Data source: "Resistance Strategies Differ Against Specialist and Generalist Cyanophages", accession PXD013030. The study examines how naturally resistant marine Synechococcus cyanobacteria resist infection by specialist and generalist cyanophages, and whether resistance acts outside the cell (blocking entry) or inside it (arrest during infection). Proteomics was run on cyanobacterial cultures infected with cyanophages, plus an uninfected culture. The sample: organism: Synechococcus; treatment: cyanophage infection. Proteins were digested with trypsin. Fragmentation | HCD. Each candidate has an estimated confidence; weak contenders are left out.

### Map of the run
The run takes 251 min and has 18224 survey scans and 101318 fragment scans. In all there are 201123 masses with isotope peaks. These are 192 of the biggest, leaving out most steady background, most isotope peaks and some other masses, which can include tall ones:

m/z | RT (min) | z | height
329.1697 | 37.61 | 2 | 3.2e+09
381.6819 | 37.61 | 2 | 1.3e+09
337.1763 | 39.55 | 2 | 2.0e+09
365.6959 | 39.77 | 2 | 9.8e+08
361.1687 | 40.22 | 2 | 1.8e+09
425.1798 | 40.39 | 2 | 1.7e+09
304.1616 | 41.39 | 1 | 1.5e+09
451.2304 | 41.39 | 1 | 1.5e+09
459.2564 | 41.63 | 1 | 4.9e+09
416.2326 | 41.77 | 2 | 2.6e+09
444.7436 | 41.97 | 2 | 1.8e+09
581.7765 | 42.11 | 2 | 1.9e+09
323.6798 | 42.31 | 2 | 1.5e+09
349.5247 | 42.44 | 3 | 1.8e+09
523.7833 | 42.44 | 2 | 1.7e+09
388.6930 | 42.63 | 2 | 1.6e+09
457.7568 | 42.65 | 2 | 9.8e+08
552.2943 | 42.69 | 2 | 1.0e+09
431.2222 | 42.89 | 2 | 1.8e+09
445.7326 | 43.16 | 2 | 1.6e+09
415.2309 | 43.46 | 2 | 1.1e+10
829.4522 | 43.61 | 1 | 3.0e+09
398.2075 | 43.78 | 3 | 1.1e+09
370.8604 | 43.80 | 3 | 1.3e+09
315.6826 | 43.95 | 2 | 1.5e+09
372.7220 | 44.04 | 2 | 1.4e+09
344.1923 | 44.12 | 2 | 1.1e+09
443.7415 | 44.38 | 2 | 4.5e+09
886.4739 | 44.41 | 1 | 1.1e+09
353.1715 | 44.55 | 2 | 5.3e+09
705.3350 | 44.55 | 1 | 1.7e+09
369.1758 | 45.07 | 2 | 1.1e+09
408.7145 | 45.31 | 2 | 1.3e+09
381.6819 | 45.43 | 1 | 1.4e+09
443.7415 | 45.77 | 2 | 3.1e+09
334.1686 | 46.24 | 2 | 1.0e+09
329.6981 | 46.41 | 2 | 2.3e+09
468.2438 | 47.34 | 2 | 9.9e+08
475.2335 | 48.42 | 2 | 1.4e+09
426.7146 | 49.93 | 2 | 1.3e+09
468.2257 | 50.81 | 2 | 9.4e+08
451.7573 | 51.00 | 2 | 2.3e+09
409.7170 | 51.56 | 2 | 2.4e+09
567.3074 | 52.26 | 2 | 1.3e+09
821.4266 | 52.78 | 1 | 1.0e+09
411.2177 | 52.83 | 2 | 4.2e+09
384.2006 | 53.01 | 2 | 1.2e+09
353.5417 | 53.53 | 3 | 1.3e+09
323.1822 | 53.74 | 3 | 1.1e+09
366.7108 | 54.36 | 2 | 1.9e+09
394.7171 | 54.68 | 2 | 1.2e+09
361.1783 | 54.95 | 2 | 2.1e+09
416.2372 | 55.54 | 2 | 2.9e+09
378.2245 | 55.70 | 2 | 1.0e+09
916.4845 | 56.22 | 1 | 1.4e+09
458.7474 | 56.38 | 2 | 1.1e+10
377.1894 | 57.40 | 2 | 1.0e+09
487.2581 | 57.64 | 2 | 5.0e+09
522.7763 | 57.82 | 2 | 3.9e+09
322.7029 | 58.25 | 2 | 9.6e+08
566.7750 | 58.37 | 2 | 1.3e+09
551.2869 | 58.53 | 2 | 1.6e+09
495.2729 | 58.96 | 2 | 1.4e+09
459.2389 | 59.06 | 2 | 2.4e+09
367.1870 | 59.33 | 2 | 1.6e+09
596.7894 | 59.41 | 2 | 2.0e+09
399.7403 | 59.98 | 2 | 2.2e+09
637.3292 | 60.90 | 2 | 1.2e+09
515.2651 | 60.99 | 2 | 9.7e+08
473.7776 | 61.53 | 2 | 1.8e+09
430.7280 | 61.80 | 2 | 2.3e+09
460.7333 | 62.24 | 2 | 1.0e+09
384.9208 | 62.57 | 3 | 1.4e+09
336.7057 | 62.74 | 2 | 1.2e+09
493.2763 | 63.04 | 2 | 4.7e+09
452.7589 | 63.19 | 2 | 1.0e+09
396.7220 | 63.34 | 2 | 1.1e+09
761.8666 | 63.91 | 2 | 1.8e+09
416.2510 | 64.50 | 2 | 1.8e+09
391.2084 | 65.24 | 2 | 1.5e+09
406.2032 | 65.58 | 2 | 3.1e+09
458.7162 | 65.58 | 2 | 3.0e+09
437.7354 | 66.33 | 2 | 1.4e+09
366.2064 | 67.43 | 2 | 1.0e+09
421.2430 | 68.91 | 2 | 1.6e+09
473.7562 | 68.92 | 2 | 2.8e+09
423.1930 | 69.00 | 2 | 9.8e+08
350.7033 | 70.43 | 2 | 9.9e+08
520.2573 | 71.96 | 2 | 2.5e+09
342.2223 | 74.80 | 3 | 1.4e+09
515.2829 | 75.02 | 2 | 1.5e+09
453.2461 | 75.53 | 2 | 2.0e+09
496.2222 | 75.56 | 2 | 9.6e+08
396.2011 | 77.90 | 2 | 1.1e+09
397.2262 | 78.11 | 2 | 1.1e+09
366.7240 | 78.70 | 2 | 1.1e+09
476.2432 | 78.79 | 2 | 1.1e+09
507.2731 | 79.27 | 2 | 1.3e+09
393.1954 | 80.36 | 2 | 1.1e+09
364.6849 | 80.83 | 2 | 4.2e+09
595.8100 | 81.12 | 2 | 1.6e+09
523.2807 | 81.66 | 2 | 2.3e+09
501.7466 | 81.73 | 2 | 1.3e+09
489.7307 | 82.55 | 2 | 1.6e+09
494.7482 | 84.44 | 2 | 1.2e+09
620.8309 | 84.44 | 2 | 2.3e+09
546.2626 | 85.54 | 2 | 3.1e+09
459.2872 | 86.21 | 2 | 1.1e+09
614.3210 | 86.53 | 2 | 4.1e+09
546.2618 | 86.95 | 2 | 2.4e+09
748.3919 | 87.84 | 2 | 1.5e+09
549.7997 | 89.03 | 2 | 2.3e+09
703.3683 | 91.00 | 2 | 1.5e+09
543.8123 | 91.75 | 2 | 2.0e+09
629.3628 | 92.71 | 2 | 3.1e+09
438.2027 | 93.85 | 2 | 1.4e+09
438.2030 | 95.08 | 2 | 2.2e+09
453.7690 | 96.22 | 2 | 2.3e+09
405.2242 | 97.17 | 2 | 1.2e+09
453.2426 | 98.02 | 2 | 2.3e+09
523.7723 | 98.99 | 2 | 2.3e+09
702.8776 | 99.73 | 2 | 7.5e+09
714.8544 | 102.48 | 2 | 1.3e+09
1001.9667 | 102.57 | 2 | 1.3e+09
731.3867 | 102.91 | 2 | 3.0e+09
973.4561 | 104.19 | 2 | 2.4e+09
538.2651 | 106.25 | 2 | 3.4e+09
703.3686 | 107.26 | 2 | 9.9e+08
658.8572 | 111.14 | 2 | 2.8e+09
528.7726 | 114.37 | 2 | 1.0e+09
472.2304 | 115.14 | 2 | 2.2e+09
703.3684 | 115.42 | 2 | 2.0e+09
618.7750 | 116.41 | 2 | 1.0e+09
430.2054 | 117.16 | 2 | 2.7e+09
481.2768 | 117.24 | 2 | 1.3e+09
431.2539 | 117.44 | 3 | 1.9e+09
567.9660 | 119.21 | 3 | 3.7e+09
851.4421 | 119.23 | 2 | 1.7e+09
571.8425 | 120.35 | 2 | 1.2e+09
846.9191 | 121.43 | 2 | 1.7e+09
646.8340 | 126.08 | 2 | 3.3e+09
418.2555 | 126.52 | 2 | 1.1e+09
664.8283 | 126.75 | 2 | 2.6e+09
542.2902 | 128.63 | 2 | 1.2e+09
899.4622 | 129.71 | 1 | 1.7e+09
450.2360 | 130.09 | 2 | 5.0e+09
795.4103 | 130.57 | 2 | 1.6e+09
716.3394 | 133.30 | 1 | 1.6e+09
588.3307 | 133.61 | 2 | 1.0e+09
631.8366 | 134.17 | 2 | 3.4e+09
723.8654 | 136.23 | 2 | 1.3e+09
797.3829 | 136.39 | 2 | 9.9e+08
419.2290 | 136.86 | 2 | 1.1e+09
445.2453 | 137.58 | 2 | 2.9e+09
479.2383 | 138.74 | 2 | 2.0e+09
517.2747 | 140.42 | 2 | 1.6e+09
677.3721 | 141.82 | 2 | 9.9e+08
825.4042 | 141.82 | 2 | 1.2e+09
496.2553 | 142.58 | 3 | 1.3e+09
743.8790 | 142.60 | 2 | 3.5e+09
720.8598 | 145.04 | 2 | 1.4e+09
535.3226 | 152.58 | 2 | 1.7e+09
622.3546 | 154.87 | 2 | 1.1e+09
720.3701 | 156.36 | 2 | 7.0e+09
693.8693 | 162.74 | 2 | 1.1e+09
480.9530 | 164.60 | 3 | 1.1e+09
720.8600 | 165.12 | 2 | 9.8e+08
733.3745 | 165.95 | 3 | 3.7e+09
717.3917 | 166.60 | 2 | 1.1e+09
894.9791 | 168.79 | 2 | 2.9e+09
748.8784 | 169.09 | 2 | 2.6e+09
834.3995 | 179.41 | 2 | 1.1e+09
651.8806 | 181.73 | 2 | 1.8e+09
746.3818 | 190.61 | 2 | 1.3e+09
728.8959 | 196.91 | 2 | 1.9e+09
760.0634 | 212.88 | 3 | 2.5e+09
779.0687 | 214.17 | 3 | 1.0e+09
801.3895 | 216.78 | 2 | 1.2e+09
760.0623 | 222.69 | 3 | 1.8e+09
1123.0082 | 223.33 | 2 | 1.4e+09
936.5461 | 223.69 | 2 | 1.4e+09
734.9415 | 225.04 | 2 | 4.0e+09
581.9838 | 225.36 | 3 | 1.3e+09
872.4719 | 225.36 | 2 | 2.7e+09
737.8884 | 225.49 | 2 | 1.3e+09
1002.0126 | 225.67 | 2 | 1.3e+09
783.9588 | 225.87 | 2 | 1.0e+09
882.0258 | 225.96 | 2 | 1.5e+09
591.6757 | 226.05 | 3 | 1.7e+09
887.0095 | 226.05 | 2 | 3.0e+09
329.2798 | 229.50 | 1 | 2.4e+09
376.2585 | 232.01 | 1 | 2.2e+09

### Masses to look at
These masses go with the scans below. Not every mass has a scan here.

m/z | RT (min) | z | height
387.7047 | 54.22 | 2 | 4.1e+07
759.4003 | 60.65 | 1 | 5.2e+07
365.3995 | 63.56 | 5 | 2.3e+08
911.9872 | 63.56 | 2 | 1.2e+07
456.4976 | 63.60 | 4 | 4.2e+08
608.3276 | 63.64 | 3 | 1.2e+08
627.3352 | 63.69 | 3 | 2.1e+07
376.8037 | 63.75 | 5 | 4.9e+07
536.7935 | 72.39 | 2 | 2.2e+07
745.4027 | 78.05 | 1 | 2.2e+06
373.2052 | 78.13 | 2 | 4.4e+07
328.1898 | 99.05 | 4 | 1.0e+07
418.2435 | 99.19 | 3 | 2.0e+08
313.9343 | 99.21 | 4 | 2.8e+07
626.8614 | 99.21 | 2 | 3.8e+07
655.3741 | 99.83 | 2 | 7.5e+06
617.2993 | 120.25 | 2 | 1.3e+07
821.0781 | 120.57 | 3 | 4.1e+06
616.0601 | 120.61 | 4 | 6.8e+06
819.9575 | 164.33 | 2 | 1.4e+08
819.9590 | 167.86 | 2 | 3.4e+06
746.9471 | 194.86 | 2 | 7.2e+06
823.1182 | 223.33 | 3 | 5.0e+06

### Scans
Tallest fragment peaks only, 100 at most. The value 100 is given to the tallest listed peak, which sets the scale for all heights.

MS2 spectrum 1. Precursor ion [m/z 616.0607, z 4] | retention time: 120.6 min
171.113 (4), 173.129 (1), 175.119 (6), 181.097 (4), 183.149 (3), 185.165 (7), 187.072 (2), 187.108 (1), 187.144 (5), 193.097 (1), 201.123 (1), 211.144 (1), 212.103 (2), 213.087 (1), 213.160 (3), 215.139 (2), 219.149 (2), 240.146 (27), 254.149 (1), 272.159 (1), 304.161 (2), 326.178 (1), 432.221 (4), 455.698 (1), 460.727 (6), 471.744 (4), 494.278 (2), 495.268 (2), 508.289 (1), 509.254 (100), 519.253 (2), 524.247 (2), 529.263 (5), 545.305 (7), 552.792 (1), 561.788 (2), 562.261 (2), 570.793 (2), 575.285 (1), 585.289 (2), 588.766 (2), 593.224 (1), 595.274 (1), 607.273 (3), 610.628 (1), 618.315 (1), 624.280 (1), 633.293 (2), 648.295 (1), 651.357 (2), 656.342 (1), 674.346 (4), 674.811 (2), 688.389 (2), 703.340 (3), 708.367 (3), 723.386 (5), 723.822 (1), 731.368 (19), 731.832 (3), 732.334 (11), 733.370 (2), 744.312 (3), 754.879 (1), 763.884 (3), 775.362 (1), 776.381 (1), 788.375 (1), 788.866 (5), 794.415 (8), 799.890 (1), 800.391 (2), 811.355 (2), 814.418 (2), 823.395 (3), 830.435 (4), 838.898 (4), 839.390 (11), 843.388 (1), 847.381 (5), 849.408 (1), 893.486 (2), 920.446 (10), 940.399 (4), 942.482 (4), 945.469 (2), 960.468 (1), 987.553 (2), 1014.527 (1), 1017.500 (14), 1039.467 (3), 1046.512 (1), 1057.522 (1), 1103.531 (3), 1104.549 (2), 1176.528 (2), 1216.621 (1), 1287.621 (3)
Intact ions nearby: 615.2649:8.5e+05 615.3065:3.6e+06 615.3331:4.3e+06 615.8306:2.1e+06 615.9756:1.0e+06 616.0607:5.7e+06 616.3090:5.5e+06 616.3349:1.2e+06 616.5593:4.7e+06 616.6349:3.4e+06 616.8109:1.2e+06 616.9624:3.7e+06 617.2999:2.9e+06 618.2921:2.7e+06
Peaks accounted for: y6+ (731.368); y4+ (545.305); y1+ (175.119); y3+ (432.221); y7+ (830.435); y5+ (674.346); y10+ (1103.531); b14++ (708.367); y8+ (945.469); y2+ (304.161); y5-H2O+ (656.342); y11+ (1216.621); y9+ (1046.512)
Candidate: GRMPSAVGYQPTLGTDVGELQER, firm, 99%

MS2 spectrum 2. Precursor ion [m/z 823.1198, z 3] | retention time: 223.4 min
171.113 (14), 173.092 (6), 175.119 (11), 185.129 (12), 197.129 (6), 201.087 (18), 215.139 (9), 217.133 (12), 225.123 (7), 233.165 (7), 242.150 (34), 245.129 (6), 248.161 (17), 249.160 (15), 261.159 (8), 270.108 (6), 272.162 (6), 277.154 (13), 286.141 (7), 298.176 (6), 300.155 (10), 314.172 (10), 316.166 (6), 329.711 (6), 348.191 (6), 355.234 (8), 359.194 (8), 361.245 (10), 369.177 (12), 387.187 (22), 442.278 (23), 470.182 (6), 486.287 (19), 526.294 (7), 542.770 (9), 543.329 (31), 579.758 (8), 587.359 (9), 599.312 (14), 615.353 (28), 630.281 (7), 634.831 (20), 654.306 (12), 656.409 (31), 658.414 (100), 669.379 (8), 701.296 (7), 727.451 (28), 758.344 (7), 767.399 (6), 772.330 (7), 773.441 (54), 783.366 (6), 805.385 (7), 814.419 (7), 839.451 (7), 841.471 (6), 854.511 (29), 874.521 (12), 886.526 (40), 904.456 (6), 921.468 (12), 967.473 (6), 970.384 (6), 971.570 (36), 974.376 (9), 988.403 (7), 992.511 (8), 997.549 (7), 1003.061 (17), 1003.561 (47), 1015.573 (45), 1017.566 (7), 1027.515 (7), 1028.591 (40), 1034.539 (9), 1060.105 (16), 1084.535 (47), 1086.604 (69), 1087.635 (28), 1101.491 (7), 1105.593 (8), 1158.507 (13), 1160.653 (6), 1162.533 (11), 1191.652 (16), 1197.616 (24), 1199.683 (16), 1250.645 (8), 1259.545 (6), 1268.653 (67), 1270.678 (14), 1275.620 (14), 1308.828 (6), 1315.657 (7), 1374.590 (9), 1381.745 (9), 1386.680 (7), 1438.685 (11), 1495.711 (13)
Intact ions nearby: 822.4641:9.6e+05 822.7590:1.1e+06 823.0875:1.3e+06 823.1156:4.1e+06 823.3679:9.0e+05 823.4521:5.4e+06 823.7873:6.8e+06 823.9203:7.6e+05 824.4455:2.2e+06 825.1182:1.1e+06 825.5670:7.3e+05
Peaks accounted for: -
Candidate: unidentified

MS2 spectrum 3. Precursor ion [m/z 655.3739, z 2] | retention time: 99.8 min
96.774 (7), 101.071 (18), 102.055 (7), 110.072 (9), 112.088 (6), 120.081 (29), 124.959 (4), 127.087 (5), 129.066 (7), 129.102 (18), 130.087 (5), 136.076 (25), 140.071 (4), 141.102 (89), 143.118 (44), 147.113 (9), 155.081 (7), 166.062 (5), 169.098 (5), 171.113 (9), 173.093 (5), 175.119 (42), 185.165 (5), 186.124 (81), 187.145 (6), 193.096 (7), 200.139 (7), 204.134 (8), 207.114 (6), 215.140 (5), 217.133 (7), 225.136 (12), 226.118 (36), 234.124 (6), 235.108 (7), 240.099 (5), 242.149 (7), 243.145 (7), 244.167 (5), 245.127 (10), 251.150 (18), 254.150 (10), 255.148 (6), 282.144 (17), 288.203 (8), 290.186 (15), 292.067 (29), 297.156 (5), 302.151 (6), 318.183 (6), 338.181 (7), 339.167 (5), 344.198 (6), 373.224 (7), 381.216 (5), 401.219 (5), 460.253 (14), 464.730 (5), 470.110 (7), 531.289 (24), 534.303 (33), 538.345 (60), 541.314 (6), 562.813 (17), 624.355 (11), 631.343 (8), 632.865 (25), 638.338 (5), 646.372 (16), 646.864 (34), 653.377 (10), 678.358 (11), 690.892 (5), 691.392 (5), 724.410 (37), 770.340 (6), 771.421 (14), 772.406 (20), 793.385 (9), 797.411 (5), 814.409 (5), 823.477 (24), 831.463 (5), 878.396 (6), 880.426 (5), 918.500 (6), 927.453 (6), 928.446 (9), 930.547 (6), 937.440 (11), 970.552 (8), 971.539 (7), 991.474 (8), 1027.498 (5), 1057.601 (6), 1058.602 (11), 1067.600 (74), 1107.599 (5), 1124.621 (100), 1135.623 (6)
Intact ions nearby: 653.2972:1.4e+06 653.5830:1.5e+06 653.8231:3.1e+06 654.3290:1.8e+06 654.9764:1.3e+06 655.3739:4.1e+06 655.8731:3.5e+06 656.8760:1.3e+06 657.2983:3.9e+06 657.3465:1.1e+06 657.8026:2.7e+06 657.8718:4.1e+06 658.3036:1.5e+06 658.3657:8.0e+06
Peaks accounted for: y10+ (1124.621); b1+ (186.124); y9+ (1067.600); y4+ (538.345); VA-CO internal (143.118); y1+ (175.119); y6+ (724.410); b2-NH3+ (226.118); precursor-NH3++ (646.864); y9++ (534.303); imm F (120.081); y7+ (823.477); HL internal (251.150); y10++ (562.813); precursor-H2O++ (646.372); b2-H2O+ (225.136); y5+ (653.377); PF internal (245.127); VA internal (171.113); imm H (110.072); y8+ (970.552); y2+ (288.203); b2+ (243.145); PF-CO internal (217.133); GP internal (155.081); PFV internal (344.198); GPF internal (302.151); y5-H2O++ (318.183); b10+ (1135.623); imm R-NH3 (112.088); y10-NH3+ (1107.599); GPFV internal (401.219); GP-CO internal (127.087)
Candidate: [Carbamidomethyl]-KGPFVADHLLR, tentative, 60%; alternatively K[Carbamidomethyl]GPFVADHLLR, speculative, 30%
Too few site-determining ions to place the modification firmly.

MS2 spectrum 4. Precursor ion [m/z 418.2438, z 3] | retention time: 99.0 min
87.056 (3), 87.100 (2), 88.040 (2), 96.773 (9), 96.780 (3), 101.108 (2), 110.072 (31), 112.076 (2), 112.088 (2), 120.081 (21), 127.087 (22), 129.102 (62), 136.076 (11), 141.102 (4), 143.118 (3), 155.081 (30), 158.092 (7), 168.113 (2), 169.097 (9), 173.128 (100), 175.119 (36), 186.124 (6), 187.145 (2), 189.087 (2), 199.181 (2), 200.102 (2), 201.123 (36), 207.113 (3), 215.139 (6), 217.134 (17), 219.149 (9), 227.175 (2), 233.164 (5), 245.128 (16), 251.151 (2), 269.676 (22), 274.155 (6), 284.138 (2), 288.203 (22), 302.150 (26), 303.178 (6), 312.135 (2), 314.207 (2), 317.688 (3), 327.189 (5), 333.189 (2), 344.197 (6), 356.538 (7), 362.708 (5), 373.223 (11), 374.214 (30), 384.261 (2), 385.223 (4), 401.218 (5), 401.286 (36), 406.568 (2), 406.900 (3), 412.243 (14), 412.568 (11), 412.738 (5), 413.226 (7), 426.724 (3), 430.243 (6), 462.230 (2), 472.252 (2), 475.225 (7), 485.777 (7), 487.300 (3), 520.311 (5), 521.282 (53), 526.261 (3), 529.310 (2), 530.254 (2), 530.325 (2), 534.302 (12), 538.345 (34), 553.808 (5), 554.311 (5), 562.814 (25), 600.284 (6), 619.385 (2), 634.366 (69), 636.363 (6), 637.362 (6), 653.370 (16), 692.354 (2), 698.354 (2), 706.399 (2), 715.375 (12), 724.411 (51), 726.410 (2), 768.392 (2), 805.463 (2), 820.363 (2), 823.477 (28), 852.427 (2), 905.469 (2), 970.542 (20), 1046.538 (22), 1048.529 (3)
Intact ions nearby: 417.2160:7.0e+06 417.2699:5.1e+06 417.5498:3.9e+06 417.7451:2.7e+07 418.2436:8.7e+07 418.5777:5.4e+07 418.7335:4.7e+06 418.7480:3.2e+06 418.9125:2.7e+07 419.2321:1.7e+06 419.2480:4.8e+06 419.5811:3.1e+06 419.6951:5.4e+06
Peaks accounted for: y6+ (724.411); y3+ (401.286); y1+ (175.119); y4+ (538.345); imm H (110.072); GP internal (155.081); y7+ (823.477); GPF internal (302.150); y10++ (562.814); GP-CO internal (127.087); y4++ (269.676); y2+ (288.203); imm F (120.081); y8+ (970.542); PF-CO internal (217.134); PF internal (245.128); y5+ (653.370); y7++ (412.243); b7+ (715.375); y9++ (534.302); precursor-NH3+++ (412.568); b2-NH3+ (169.097); y9+++ (356.538); y8++ (485.777); y1-NH3+ (158.092); b4+ (430.243); PFV internal (344.197); b2+ (186.124); y5++ (327.189); y6++ (362.708); GPFV internal (401.218); y10-H2O++ iso1 (554.311); y10-H2O++ (553.808); b8++ (426.724); b4-NH3++ (207.113); LL-CO internal (199.181); b2-H2O+ (168.113); y7-H2O+ (805.463); y6-H2O+ (706.399); a1+ (101.108); imm D (88.040); HL internal (251.151); b5+ (529.310); y3-NH3+ (384.261); b7-NH3+ (698.354); b8+ (852.427); LL internal (227.175); imm R-NH3 (112.088)
Candidate: KGPFVADHLLR, firm, 99%

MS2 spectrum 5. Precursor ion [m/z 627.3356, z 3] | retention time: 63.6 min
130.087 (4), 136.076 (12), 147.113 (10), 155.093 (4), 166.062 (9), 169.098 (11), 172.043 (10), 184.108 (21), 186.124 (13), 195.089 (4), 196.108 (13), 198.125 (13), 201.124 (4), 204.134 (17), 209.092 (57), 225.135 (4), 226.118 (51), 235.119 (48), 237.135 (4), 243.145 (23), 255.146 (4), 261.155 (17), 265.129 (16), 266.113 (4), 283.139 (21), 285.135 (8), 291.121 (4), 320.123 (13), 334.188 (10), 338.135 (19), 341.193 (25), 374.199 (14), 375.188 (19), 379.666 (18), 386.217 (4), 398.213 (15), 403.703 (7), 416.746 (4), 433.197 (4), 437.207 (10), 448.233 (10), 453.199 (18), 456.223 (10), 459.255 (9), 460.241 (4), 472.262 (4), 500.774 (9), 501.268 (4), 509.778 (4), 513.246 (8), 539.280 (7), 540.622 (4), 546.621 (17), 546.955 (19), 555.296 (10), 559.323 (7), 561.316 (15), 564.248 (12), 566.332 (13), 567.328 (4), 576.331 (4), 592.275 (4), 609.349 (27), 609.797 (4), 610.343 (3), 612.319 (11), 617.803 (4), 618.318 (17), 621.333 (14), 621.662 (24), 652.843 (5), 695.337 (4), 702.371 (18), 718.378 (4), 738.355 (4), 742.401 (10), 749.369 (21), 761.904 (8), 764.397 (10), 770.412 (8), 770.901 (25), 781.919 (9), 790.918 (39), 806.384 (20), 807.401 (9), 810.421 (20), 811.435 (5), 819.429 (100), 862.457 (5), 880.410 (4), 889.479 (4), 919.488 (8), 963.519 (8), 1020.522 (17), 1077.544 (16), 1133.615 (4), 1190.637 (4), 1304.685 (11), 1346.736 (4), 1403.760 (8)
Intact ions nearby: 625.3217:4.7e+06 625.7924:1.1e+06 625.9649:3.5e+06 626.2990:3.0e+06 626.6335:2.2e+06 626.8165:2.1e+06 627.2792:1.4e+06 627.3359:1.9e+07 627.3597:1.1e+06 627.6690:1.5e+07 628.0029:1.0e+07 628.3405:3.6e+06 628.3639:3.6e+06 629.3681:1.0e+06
Peaks accounted for: y15++ (819.429); b2-NH3+ (226.118); PH internal (235.119); y14++ (770.901); y3+ (341.193); precursor-NH3+++ (621.662); b2+ (243.145); y6+ (749.369); y7+ (806.384); y15-H2O++ (810.421); y15+++ iso1 (546.955); y6++ (375.188); y13++ (702.371); y15+++ (546.621); y9+ (1020.522); y2+ (204.134); y10+ (1077.544); PHVNI internal (561.316); precursor-H2O+++ (621.333); y2-H2O+ (186.124); y12+ (1304.685); PHV internal (334.188); y1+ (147.113); PHVN internal (448.233); y4+ (456.223); y5+ (555.296); b4-H2O+ (459.255); b14-NH3++ (761.904); b14++ (770.412); y8+ (919.488); y13+ (1403.760); y10++ (539.280); y7++ (403.703); y12++ (652.843); b2-H2O+ (225.135); b9-H2O++ (472.262); HG internal (195.089); y1-NH3+ (130.087); y8++ (460.241); HV internal (237.135); b5+ (576.331); y11+ (1190.637)
Candidate: NKPHVNIGTIGH[Carbamidomethyl]VDHGK, tentative, 55%; alternatively NKPHVNIGTIGHVDH[Carbamidomethyl]GK, speculative, 15%; alternatively NKPHVNIGTIGHVD[Carbamidomethyl]HGK, speculative, 5%
Too few site-determining ions to place the modification firmly.

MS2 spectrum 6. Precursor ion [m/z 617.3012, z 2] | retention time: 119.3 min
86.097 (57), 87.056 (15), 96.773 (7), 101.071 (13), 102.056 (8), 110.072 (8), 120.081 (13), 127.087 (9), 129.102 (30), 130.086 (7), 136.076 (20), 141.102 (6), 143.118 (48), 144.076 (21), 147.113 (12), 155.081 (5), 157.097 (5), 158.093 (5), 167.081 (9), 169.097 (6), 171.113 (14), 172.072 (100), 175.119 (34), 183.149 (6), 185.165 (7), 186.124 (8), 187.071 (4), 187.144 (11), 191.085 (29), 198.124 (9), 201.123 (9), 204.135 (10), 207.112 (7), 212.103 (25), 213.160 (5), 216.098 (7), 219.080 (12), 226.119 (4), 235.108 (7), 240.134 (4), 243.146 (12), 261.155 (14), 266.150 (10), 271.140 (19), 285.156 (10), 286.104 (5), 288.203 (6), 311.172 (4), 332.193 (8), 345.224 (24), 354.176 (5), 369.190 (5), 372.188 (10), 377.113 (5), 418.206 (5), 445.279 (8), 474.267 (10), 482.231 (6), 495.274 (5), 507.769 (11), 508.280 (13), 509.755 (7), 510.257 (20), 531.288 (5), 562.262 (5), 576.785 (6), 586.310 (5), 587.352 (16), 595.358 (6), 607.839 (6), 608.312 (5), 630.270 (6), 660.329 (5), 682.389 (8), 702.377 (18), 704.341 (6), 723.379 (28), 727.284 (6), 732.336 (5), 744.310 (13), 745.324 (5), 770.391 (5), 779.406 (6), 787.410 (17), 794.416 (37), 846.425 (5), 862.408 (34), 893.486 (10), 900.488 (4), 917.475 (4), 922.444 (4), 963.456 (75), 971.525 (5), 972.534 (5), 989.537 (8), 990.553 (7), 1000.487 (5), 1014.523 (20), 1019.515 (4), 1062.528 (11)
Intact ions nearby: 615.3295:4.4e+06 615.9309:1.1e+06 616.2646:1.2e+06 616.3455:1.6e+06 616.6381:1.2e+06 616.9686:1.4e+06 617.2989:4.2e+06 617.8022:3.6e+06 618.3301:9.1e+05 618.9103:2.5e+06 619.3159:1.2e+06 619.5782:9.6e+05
Peaks accounted for: b2+ (172.072); y8+ (963.456); imm L/I (86.097); y7+ (862.408); y1+ (175.119); y3+ (345.224); a2+ (144.076); b3+ (271.140); y6+ (702.377); y5+ (587.352); a1+ (87.056); a3+ (243.146); y9+ (1062.528); y4+ (474.267); b4+ (372.188); imm E (102.056); y2+ (288.203); y8++ (482.231); b4-H2O+ (354.176); TC[Carbamidomethyl]D internal (377.113); y1-NH3+ (158.093)
Candidate: [Carbamidomethyl]-GGVTC[Carbamidomethyl]DLEGLR, fair, 70%

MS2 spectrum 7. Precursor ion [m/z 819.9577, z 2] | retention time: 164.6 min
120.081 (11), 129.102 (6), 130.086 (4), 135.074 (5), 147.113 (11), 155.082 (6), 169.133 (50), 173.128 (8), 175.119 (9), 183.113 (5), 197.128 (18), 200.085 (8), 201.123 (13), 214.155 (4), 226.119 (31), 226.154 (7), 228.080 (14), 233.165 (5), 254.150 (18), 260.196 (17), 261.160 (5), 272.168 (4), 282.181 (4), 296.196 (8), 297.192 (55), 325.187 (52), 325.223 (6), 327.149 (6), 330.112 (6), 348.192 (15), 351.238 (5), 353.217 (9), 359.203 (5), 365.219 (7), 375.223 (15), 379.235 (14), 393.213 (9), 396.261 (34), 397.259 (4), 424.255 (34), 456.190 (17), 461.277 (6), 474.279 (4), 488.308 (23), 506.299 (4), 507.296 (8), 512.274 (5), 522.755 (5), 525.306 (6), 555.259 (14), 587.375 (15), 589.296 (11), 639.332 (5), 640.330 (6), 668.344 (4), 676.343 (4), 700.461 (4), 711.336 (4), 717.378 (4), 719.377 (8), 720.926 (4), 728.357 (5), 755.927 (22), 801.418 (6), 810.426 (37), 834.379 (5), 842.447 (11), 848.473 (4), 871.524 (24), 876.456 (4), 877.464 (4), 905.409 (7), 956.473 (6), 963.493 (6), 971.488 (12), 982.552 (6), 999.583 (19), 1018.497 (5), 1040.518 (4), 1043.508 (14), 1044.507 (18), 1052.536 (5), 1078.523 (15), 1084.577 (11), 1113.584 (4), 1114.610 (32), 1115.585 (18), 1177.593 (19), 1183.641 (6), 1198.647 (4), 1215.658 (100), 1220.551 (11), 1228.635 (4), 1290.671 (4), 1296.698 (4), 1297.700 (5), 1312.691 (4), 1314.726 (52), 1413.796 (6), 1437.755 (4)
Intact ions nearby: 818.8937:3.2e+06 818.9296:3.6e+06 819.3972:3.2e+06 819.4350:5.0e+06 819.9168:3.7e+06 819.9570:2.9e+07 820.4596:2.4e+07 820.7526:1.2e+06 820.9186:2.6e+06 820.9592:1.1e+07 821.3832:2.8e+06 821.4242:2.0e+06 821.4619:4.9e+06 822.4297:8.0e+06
Peaks accounted for: -
Candidate: no confident match

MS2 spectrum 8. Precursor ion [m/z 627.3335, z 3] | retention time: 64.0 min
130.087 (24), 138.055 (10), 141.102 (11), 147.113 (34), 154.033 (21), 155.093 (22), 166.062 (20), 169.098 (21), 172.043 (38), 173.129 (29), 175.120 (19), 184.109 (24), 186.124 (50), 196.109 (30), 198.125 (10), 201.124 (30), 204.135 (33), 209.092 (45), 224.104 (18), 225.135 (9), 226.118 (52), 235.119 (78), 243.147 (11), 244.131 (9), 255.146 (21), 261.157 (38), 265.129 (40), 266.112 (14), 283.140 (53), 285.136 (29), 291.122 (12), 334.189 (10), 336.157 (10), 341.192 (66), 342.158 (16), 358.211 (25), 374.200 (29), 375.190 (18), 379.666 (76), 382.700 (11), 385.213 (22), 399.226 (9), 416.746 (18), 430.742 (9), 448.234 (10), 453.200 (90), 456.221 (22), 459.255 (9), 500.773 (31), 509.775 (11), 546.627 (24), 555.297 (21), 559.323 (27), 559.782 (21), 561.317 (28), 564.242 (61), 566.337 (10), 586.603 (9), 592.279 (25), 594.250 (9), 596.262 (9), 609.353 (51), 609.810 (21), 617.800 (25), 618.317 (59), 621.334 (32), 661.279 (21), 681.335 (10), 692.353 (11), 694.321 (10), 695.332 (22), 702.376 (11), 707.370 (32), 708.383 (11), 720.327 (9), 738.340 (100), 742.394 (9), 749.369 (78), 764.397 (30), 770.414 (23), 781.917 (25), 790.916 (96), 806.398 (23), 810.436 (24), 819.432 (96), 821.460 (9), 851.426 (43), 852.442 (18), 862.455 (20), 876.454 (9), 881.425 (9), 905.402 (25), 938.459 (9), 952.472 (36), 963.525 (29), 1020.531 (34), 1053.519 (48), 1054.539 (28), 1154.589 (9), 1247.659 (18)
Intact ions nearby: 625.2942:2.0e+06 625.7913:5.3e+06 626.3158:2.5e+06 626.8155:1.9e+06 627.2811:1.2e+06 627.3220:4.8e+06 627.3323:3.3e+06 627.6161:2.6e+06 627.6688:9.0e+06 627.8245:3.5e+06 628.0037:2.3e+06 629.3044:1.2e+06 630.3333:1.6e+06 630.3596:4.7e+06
Peaks accounted for: y15++ (819.432); y7+ (749.369); y3+ (341.192); b2-NH3+ (226.118); y2-H2O+ (186.124); y10+ (1020.531); y1+ (147.113); y2+ (204.135); precursor-H2O+++ (621.334); b9-H2O++ (500.773); b6++ (374.200); y1-NH3+ (130.087); y15+++ (546.627); y15-H2O++ (810.436); b14++ (770.414); y4+ (456.221); y5+ (555.297); y8+ (862.455); y7++ (375.190); y12+ (1247.659); b2+ (243.147); y6+ (692.353); b9++ (509.775); b7++ (430.742); b8++ (459.255); b2-H2O+ (225.135)
Candidate: NKPH[Carbamidomethyl]VNIGTIGHVDHGK, speculative, 35%; alternatively [Carbamidomethyl]-NKPHVNIGTIGHVDHGK, speculative, 5%
Too few site-determining ions to place the modification firmly.

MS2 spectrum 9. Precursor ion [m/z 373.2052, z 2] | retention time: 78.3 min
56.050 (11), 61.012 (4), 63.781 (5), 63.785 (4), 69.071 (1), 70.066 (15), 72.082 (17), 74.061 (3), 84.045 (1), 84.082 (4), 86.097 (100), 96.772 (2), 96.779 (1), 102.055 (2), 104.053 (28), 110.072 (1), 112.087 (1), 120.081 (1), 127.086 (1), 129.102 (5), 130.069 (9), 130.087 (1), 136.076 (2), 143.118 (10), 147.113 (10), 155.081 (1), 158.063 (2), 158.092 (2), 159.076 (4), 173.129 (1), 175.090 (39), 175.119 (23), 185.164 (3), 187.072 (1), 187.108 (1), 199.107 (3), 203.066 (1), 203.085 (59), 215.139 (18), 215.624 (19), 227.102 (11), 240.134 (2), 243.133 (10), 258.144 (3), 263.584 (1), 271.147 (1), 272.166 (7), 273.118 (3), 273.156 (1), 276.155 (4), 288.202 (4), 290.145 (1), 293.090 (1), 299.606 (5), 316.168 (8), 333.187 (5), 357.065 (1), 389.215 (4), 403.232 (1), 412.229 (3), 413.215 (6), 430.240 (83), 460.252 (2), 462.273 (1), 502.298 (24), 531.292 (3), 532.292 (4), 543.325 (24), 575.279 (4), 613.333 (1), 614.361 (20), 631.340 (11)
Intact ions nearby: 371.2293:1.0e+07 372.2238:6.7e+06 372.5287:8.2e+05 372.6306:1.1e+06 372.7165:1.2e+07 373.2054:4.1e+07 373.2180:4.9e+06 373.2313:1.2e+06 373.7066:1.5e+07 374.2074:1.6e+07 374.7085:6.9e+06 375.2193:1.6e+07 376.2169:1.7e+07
Peaks accounted for: imm L/I (86.097); y4+ (430.240); b2+ (203.085); a2+ (175.090); imm M (104.053); y5+ (543.325); y1+ (175.119); y6+ (614.361); y4++ (215.624); imm P (70.066); b3+ (316.168); y5++ (272.166); y3+ (333.187); SA internal (159.076); y4-H2O+ (412.229); y1-NH3+ (158.092); imm R-NH3 (112.087)
Candidate: MALPSAR, firm, 99%

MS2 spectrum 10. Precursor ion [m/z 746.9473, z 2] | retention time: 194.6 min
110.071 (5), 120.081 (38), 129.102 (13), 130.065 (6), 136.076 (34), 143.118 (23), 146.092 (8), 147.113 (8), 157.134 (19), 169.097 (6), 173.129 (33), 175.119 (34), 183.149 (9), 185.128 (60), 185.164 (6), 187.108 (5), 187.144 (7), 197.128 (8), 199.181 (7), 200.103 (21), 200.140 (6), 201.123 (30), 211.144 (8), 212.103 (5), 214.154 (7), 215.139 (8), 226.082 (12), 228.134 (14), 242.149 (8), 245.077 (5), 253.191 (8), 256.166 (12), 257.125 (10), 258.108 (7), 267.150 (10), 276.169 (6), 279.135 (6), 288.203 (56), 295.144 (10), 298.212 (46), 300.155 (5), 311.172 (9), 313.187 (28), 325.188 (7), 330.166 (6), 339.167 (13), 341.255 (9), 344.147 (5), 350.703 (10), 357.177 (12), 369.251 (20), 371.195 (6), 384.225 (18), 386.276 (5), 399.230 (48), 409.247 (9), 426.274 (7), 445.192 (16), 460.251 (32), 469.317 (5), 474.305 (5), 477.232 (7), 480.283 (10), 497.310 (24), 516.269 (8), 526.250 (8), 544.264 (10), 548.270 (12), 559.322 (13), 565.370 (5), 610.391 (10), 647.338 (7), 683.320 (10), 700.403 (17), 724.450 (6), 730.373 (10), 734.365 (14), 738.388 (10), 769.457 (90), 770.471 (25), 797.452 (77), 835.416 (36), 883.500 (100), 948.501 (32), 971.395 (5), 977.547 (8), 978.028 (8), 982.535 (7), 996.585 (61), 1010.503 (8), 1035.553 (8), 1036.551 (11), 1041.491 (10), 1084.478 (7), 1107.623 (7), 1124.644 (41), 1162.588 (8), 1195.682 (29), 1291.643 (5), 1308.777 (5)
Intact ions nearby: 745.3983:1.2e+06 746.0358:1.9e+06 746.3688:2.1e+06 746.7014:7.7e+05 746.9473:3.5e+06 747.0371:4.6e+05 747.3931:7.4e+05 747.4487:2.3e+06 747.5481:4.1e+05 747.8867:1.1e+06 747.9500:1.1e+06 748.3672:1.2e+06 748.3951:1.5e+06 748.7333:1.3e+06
Peaks accounted for: -
Candidate: unassigned

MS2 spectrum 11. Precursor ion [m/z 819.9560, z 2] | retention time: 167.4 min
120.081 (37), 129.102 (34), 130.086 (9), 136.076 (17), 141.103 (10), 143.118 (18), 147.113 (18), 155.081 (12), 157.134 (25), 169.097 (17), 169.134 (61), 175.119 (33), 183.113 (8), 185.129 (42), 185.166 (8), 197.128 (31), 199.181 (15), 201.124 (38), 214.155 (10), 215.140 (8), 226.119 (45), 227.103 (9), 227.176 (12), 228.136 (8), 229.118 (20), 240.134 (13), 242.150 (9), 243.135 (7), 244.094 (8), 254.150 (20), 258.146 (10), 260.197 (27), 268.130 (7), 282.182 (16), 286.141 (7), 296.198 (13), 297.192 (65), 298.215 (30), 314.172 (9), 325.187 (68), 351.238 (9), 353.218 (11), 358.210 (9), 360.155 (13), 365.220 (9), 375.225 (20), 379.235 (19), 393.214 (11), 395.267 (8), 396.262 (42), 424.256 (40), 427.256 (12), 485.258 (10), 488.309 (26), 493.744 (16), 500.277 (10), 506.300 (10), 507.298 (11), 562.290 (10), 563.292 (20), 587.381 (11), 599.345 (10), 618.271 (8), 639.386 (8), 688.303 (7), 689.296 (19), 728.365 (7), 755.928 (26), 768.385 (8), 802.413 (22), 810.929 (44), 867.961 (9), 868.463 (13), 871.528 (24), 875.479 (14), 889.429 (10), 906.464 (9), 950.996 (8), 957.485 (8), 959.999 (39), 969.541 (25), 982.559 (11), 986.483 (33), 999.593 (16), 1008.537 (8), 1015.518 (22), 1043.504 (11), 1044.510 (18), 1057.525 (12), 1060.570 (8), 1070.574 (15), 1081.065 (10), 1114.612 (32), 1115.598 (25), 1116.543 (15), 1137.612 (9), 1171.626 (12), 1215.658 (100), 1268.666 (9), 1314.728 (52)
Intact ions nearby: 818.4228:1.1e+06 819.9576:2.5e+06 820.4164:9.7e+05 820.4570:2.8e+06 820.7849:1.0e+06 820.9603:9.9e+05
Peaks accounted for: -
Candidate: unknown

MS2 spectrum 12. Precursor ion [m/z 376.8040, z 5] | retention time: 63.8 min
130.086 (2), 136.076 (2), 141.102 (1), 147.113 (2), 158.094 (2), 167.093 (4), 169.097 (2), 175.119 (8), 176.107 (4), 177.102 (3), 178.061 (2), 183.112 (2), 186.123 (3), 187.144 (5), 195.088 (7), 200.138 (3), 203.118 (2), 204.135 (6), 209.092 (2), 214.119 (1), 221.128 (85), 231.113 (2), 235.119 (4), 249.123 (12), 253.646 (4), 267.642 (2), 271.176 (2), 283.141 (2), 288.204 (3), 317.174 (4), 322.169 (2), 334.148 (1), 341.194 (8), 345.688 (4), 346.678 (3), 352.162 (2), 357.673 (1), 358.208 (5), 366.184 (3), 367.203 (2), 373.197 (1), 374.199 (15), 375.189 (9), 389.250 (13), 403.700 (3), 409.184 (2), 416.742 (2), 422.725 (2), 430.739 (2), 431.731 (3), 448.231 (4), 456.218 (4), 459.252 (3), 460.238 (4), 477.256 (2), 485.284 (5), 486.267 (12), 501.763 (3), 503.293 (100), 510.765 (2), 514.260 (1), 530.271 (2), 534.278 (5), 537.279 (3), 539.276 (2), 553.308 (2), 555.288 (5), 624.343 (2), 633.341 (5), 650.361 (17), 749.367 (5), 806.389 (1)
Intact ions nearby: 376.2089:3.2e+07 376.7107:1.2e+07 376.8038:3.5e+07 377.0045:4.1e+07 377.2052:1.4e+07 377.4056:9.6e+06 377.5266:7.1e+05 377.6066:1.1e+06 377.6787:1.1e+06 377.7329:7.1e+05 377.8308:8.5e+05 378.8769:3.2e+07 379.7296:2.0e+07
Peaks accounted for: b6++ (374.199); y7++ (375.189); y3+ (341.194); y2+ (204.135); y5+ (555.288); b4+ (534.278); y7+ (749.367); b5+ (633.341); PHVN internal (448.231); b5++ (317.174); y4+ (456.218); y10-H2O++ (501.763); b8++ (459.252); y7-H2O++ (366.184); y6++ (346.678); y2-H2O+ (186.123); y8++ (431.731); y5-H2O+ (537.279); b2-NH3+ (283.141); b4++ (267.642); y1+ (147.113); y1-NH3+ (130.086); GHVD internal (409.184); HVD internal (352.162); b7++ (430.739); y10++ (510.765); y8-H2O++ (422.725); precursor-H2O^5 (373.197)
Candidate: [Carbamidomethyl]-NKPHVNIGTIGHVDHGK, tentative, 60%; alternatively NK[Carbamidomethyl]PHVNIGTIGHVDHGK, speculative, 5%
Too few site-determining ions to place the modification firmly.

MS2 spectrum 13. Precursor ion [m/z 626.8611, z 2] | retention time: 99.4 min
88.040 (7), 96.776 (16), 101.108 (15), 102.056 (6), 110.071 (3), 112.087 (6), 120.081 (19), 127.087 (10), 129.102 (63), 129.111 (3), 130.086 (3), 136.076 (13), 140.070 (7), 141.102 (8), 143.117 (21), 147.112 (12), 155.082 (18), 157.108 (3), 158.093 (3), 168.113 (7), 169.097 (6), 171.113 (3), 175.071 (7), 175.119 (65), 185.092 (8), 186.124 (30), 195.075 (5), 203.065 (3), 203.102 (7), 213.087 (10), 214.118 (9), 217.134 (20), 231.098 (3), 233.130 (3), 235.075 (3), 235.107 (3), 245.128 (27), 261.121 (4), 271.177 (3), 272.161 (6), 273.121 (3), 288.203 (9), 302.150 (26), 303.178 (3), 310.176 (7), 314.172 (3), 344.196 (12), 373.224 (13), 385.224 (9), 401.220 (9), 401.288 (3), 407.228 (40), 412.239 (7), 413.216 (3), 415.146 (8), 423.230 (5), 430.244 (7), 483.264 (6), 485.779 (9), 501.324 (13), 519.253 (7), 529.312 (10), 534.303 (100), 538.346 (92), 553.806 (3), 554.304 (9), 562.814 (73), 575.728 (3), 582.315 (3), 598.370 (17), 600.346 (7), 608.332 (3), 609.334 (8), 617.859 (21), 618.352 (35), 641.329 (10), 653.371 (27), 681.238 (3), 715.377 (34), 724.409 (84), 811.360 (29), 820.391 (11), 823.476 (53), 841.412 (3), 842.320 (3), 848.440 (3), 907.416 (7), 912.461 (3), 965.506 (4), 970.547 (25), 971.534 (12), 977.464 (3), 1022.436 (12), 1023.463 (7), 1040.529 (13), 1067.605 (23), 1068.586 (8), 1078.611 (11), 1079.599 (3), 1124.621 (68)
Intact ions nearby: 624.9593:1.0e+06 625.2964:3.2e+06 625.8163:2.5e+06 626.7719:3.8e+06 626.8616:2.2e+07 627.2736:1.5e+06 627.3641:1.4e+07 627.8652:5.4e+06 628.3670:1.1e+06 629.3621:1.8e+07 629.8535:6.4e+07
The same neutral mass as scan 4, in a different charge state and at about the same time. Shared peaks include scan 4's y5+, y6+, y7+, y7++, y8+, y8++, y9++ and y10++.
Peaks accounted for: y9++ (534.303); y4+ (538.346); y6+ (724.409); y10++ (562.814); y10+ (1124.621); y1+ (175.119); y7+ (823.476); precursor-NH3++ (618.352); b7+ (715.377); b2+ (186.124); PF internal (245.128); y5+ (653.371); GPF internal (302.150); y8+ (970.547); y9+ (1067.605); precursor-H2O++ (617.859); VA-CO internal (143.117); PF-CO internal (217.134); imm F (120.081); GP internal (155.082); a1+ (101.108); PFV internal (344.196); b10+ (1078.611); GP-CO internal (127.087); b5+ (529.312); y2+ (288.203); y8++ (485.779); GPFV internal (401.220); y10-NH3++ (554.304); b2-H2O+ (168.113); imm D (88.040); b4+ (430.244); y7++ (412.239); b6+ (600.346); b2-NH3+ (169.097); b9++ (483.264); imm R-NH3 (112.087); y10-H2O++ (553.806); y1-H2O+ (157.108); y3+ (401.288); imm H (110.071); b4-NH3+ (413.216); VA internal (171.113); y1-NH3+ (158.093); y2-NH3+ (271.177)
Candidate: KGPFVADHLLR, firm, 99%

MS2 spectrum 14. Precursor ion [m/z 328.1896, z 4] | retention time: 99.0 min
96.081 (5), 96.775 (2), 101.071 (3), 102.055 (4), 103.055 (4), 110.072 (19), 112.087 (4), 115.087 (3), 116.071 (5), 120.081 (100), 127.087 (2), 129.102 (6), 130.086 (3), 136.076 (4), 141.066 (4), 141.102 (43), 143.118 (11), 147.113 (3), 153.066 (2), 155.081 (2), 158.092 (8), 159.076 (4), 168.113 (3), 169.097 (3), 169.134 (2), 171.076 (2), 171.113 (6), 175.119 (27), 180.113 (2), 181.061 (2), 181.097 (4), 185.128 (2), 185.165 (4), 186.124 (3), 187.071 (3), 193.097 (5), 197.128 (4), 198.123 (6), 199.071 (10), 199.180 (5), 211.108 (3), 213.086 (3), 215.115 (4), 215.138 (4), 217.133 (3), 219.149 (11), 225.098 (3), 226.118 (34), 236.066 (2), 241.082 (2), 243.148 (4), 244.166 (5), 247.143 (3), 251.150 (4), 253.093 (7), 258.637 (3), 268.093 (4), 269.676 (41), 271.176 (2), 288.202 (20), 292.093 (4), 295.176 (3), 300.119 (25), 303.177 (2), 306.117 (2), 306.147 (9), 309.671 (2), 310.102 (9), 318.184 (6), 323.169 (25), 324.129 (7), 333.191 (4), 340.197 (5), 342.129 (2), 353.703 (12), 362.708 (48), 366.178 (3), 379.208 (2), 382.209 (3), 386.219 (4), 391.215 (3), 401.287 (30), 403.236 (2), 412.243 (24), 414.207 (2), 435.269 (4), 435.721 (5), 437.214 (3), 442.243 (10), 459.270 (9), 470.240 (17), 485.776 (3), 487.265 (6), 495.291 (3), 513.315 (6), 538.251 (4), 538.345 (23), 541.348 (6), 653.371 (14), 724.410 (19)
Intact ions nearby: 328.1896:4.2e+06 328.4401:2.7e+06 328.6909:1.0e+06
Against scan 4, this peptide measures about 57.02 Da heavier. The peaks in common include that scan's y3+, y4+, y4++, y5+, y6+, y6++, y7++ and y8++. Moved by the same mass: scan 4's b2+ to 243.148, b4+ to 487.265.
Peaks accounted for: imm F (120.081); y6++ (362.708); y4++ (269.676); b2-NH3+ (226.118); y3+ (401.287); y1+ (175.119); b3-NH3+ (323.169); y7++ (412.243); y4+ (538.345); y2+ (288.202); imm H (110.072); y6+ (724.410); b4-NH3+ (470.240); y5+ (653.371); y6-H2O++ (353.703); FV-CO internal (219.149); VA-CO internal (143.118); a4+ (459.270); y1-NH3+ (158.092); ADH internal (324.129); DH internal (253.093); VA internal (171.113); y5-H2O++ (318.184); b4+ (487.265); b3+ (340.197); b2+ (243.148); HL internal (251.150); AD-CO internal (159.076); imm R-NH3 (112.087); ADHL internal (437.214); DHL internal (366.178); b1+ (186.124); FV internal (247.143); y8++ (485.776); DH-CO internal (225.098); AD internal (187.071); y2-NH3+ (271.176); GP internal (155.081); y7-H2O++ (403.236); GP-CO internal (127.087)
Candidate: [Carbamidomethyl]-KGPFVADHLLR, fair, 80%; alternatively K[Carbamidomethyl]GPFVADHLLR, speculative, 5%
Too few site-determining ions to place the modification firmly.

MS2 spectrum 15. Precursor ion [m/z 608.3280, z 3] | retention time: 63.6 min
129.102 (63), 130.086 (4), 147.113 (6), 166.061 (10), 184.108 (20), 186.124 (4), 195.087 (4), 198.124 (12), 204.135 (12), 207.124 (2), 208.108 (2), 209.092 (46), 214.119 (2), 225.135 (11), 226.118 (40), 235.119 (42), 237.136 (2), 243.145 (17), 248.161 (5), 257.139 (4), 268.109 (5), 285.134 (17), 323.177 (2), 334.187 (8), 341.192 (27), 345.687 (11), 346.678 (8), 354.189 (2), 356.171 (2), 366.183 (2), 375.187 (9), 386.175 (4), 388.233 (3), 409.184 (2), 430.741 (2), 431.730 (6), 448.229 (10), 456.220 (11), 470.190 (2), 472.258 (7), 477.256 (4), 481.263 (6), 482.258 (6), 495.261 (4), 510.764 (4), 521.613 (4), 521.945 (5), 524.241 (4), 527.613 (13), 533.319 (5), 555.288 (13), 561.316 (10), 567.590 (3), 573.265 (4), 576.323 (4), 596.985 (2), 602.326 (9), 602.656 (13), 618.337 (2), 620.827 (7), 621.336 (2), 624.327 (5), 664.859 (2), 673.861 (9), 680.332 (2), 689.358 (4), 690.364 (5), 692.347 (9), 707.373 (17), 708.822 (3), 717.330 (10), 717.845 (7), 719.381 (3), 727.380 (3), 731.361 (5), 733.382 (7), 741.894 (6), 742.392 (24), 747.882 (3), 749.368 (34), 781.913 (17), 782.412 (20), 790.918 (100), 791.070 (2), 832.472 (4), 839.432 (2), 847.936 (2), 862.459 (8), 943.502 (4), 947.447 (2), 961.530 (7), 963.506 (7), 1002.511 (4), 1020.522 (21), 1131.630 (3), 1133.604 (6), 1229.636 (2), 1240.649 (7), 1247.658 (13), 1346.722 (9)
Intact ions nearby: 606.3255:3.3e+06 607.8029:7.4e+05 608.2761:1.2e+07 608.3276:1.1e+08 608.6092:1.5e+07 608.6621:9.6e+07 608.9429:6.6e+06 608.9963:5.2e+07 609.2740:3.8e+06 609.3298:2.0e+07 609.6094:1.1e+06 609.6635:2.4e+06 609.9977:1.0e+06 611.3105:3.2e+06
Peaks accounted for: y15++ (790.918); y1-H2O+ (129.102); PH internal (235.119); b2-NH3+ (226.118); y7+ (749.368); y3+ (341.192); y14++ (742.392); y10+ (1020.522); y15-NH3++ (782.412); b2+ (243.145); y15-H2O++ (781.913); precursor-NH3+++ (602.656); y12+ (1247.658); y5+ (555.288); y15+++ (527.613); y2+ (204.135); b6++ (345.687); b2-H2O+ (225.135); y4+ (456.220); PHVNI internal (561.316); PHVN internal (448.229); precursor-H2O+++ (602.326); y7++ (375.187); y13+ (1346.722); y6+ (692.347); y13++ (673.861); PHV internal (334.187); y6++ (346.678); y8+ (862.459); b14-NH3++ (733.382); y9+ (963.506); b9-H2O++ (472.258); b14++ (741.894); y9++ (482.258); y8++ (431.730); y1+ (147.113); b9++ (481.263); y11+ (1133.604); b6+ (690.364); y12++ (624.327); y7-H2O+ (731.361); y10-H2O+ (1002.511); b9-H2O+ (943.502); y10++ (510.764); b4+ (477.256); y14+++ (495.261); GH internal (195.087); y1-NH3+ (130.086); y2-H2O+ (186.124); b5+ (576.323); b11+ (1131.630); b8++ (430.741); y13-H2O++ (664.859); VN internal (214.119); PH-CO internal (207.124); PHVNIG internal (618.337); y12-H2O+ (1229.636); GHVD internal (409.184); HV internal (237.136); y7-H2O++ (366.183)
Candidate: NKPHVNIGTIGHVDHGK, firm, 99%

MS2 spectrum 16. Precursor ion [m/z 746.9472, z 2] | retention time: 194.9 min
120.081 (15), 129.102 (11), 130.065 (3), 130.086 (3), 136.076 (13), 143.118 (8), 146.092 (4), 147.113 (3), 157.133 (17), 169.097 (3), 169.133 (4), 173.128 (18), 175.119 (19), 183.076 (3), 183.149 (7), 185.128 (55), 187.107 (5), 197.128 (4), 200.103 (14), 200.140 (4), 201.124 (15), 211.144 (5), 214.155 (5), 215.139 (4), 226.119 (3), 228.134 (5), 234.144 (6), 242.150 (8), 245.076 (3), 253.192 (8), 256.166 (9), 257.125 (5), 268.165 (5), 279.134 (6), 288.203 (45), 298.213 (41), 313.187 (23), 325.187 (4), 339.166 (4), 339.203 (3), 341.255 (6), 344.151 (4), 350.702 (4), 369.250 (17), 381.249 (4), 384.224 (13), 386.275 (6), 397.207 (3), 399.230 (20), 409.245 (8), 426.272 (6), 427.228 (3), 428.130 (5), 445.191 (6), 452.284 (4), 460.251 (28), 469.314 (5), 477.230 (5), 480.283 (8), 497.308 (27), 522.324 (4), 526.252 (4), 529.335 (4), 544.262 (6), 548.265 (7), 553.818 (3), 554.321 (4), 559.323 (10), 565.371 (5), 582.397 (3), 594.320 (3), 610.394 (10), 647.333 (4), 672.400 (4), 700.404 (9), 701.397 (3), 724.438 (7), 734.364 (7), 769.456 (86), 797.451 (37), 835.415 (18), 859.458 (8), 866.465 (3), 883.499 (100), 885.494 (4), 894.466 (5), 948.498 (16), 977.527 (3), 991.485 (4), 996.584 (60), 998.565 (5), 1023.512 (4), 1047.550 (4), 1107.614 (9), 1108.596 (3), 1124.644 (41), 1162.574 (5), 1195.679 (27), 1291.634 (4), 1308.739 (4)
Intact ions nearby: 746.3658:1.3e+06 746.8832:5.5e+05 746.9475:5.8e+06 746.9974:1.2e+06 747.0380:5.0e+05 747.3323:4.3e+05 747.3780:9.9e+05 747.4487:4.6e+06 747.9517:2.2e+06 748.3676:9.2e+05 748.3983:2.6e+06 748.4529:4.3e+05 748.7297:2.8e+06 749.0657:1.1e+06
Peaks accounted for: -
Candidate: no reliable match

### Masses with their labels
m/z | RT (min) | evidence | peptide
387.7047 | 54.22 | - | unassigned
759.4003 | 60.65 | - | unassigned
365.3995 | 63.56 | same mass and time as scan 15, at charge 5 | NKPHVNIGTIGHVDHGK
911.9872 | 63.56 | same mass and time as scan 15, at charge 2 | NKPHVNIGTIGHVDHGK
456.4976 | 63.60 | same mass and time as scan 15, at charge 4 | NKPHVNIGTIGHVDHGK
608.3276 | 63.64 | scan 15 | NKPHVNIGTIGHVDHGK
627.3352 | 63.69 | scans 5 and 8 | NKPHVNIGTIGH[Carbamidomethyl]VDHGK (uncertain)
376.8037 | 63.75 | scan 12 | [Carbamidomethyl]-NKPHVNIGTIGHVDHGK (uncertain)
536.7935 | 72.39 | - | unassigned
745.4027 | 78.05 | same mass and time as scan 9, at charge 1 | MALPSAR
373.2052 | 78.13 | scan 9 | MALPSAR
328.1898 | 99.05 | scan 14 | [Carbamidomethyl]-KGPFVADHLLR (site uncertain)
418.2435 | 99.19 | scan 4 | KGPFVADHLLR
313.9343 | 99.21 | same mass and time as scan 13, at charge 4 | KGPFVADHLLR
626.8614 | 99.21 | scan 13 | KGPFVADHLLR
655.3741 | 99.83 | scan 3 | [Carbamidomethyl]-KGPFVADHLLR (site uncertain)
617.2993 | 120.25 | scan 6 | [Carbamidomethyl]-GGVTC[Carbamidomethyl]DLEGLR (uncertain)
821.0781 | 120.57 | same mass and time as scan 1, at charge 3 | GRMPSAVGYQPTLGTDVGELQER
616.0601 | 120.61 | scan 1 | GRMPSAVGYQPTLGTDVGELQER
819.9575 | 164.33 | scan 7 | unassigned
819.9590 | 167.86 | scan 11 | unassigned
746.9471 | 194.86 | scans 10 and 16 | unassigned
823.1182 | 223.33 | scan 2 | unassigned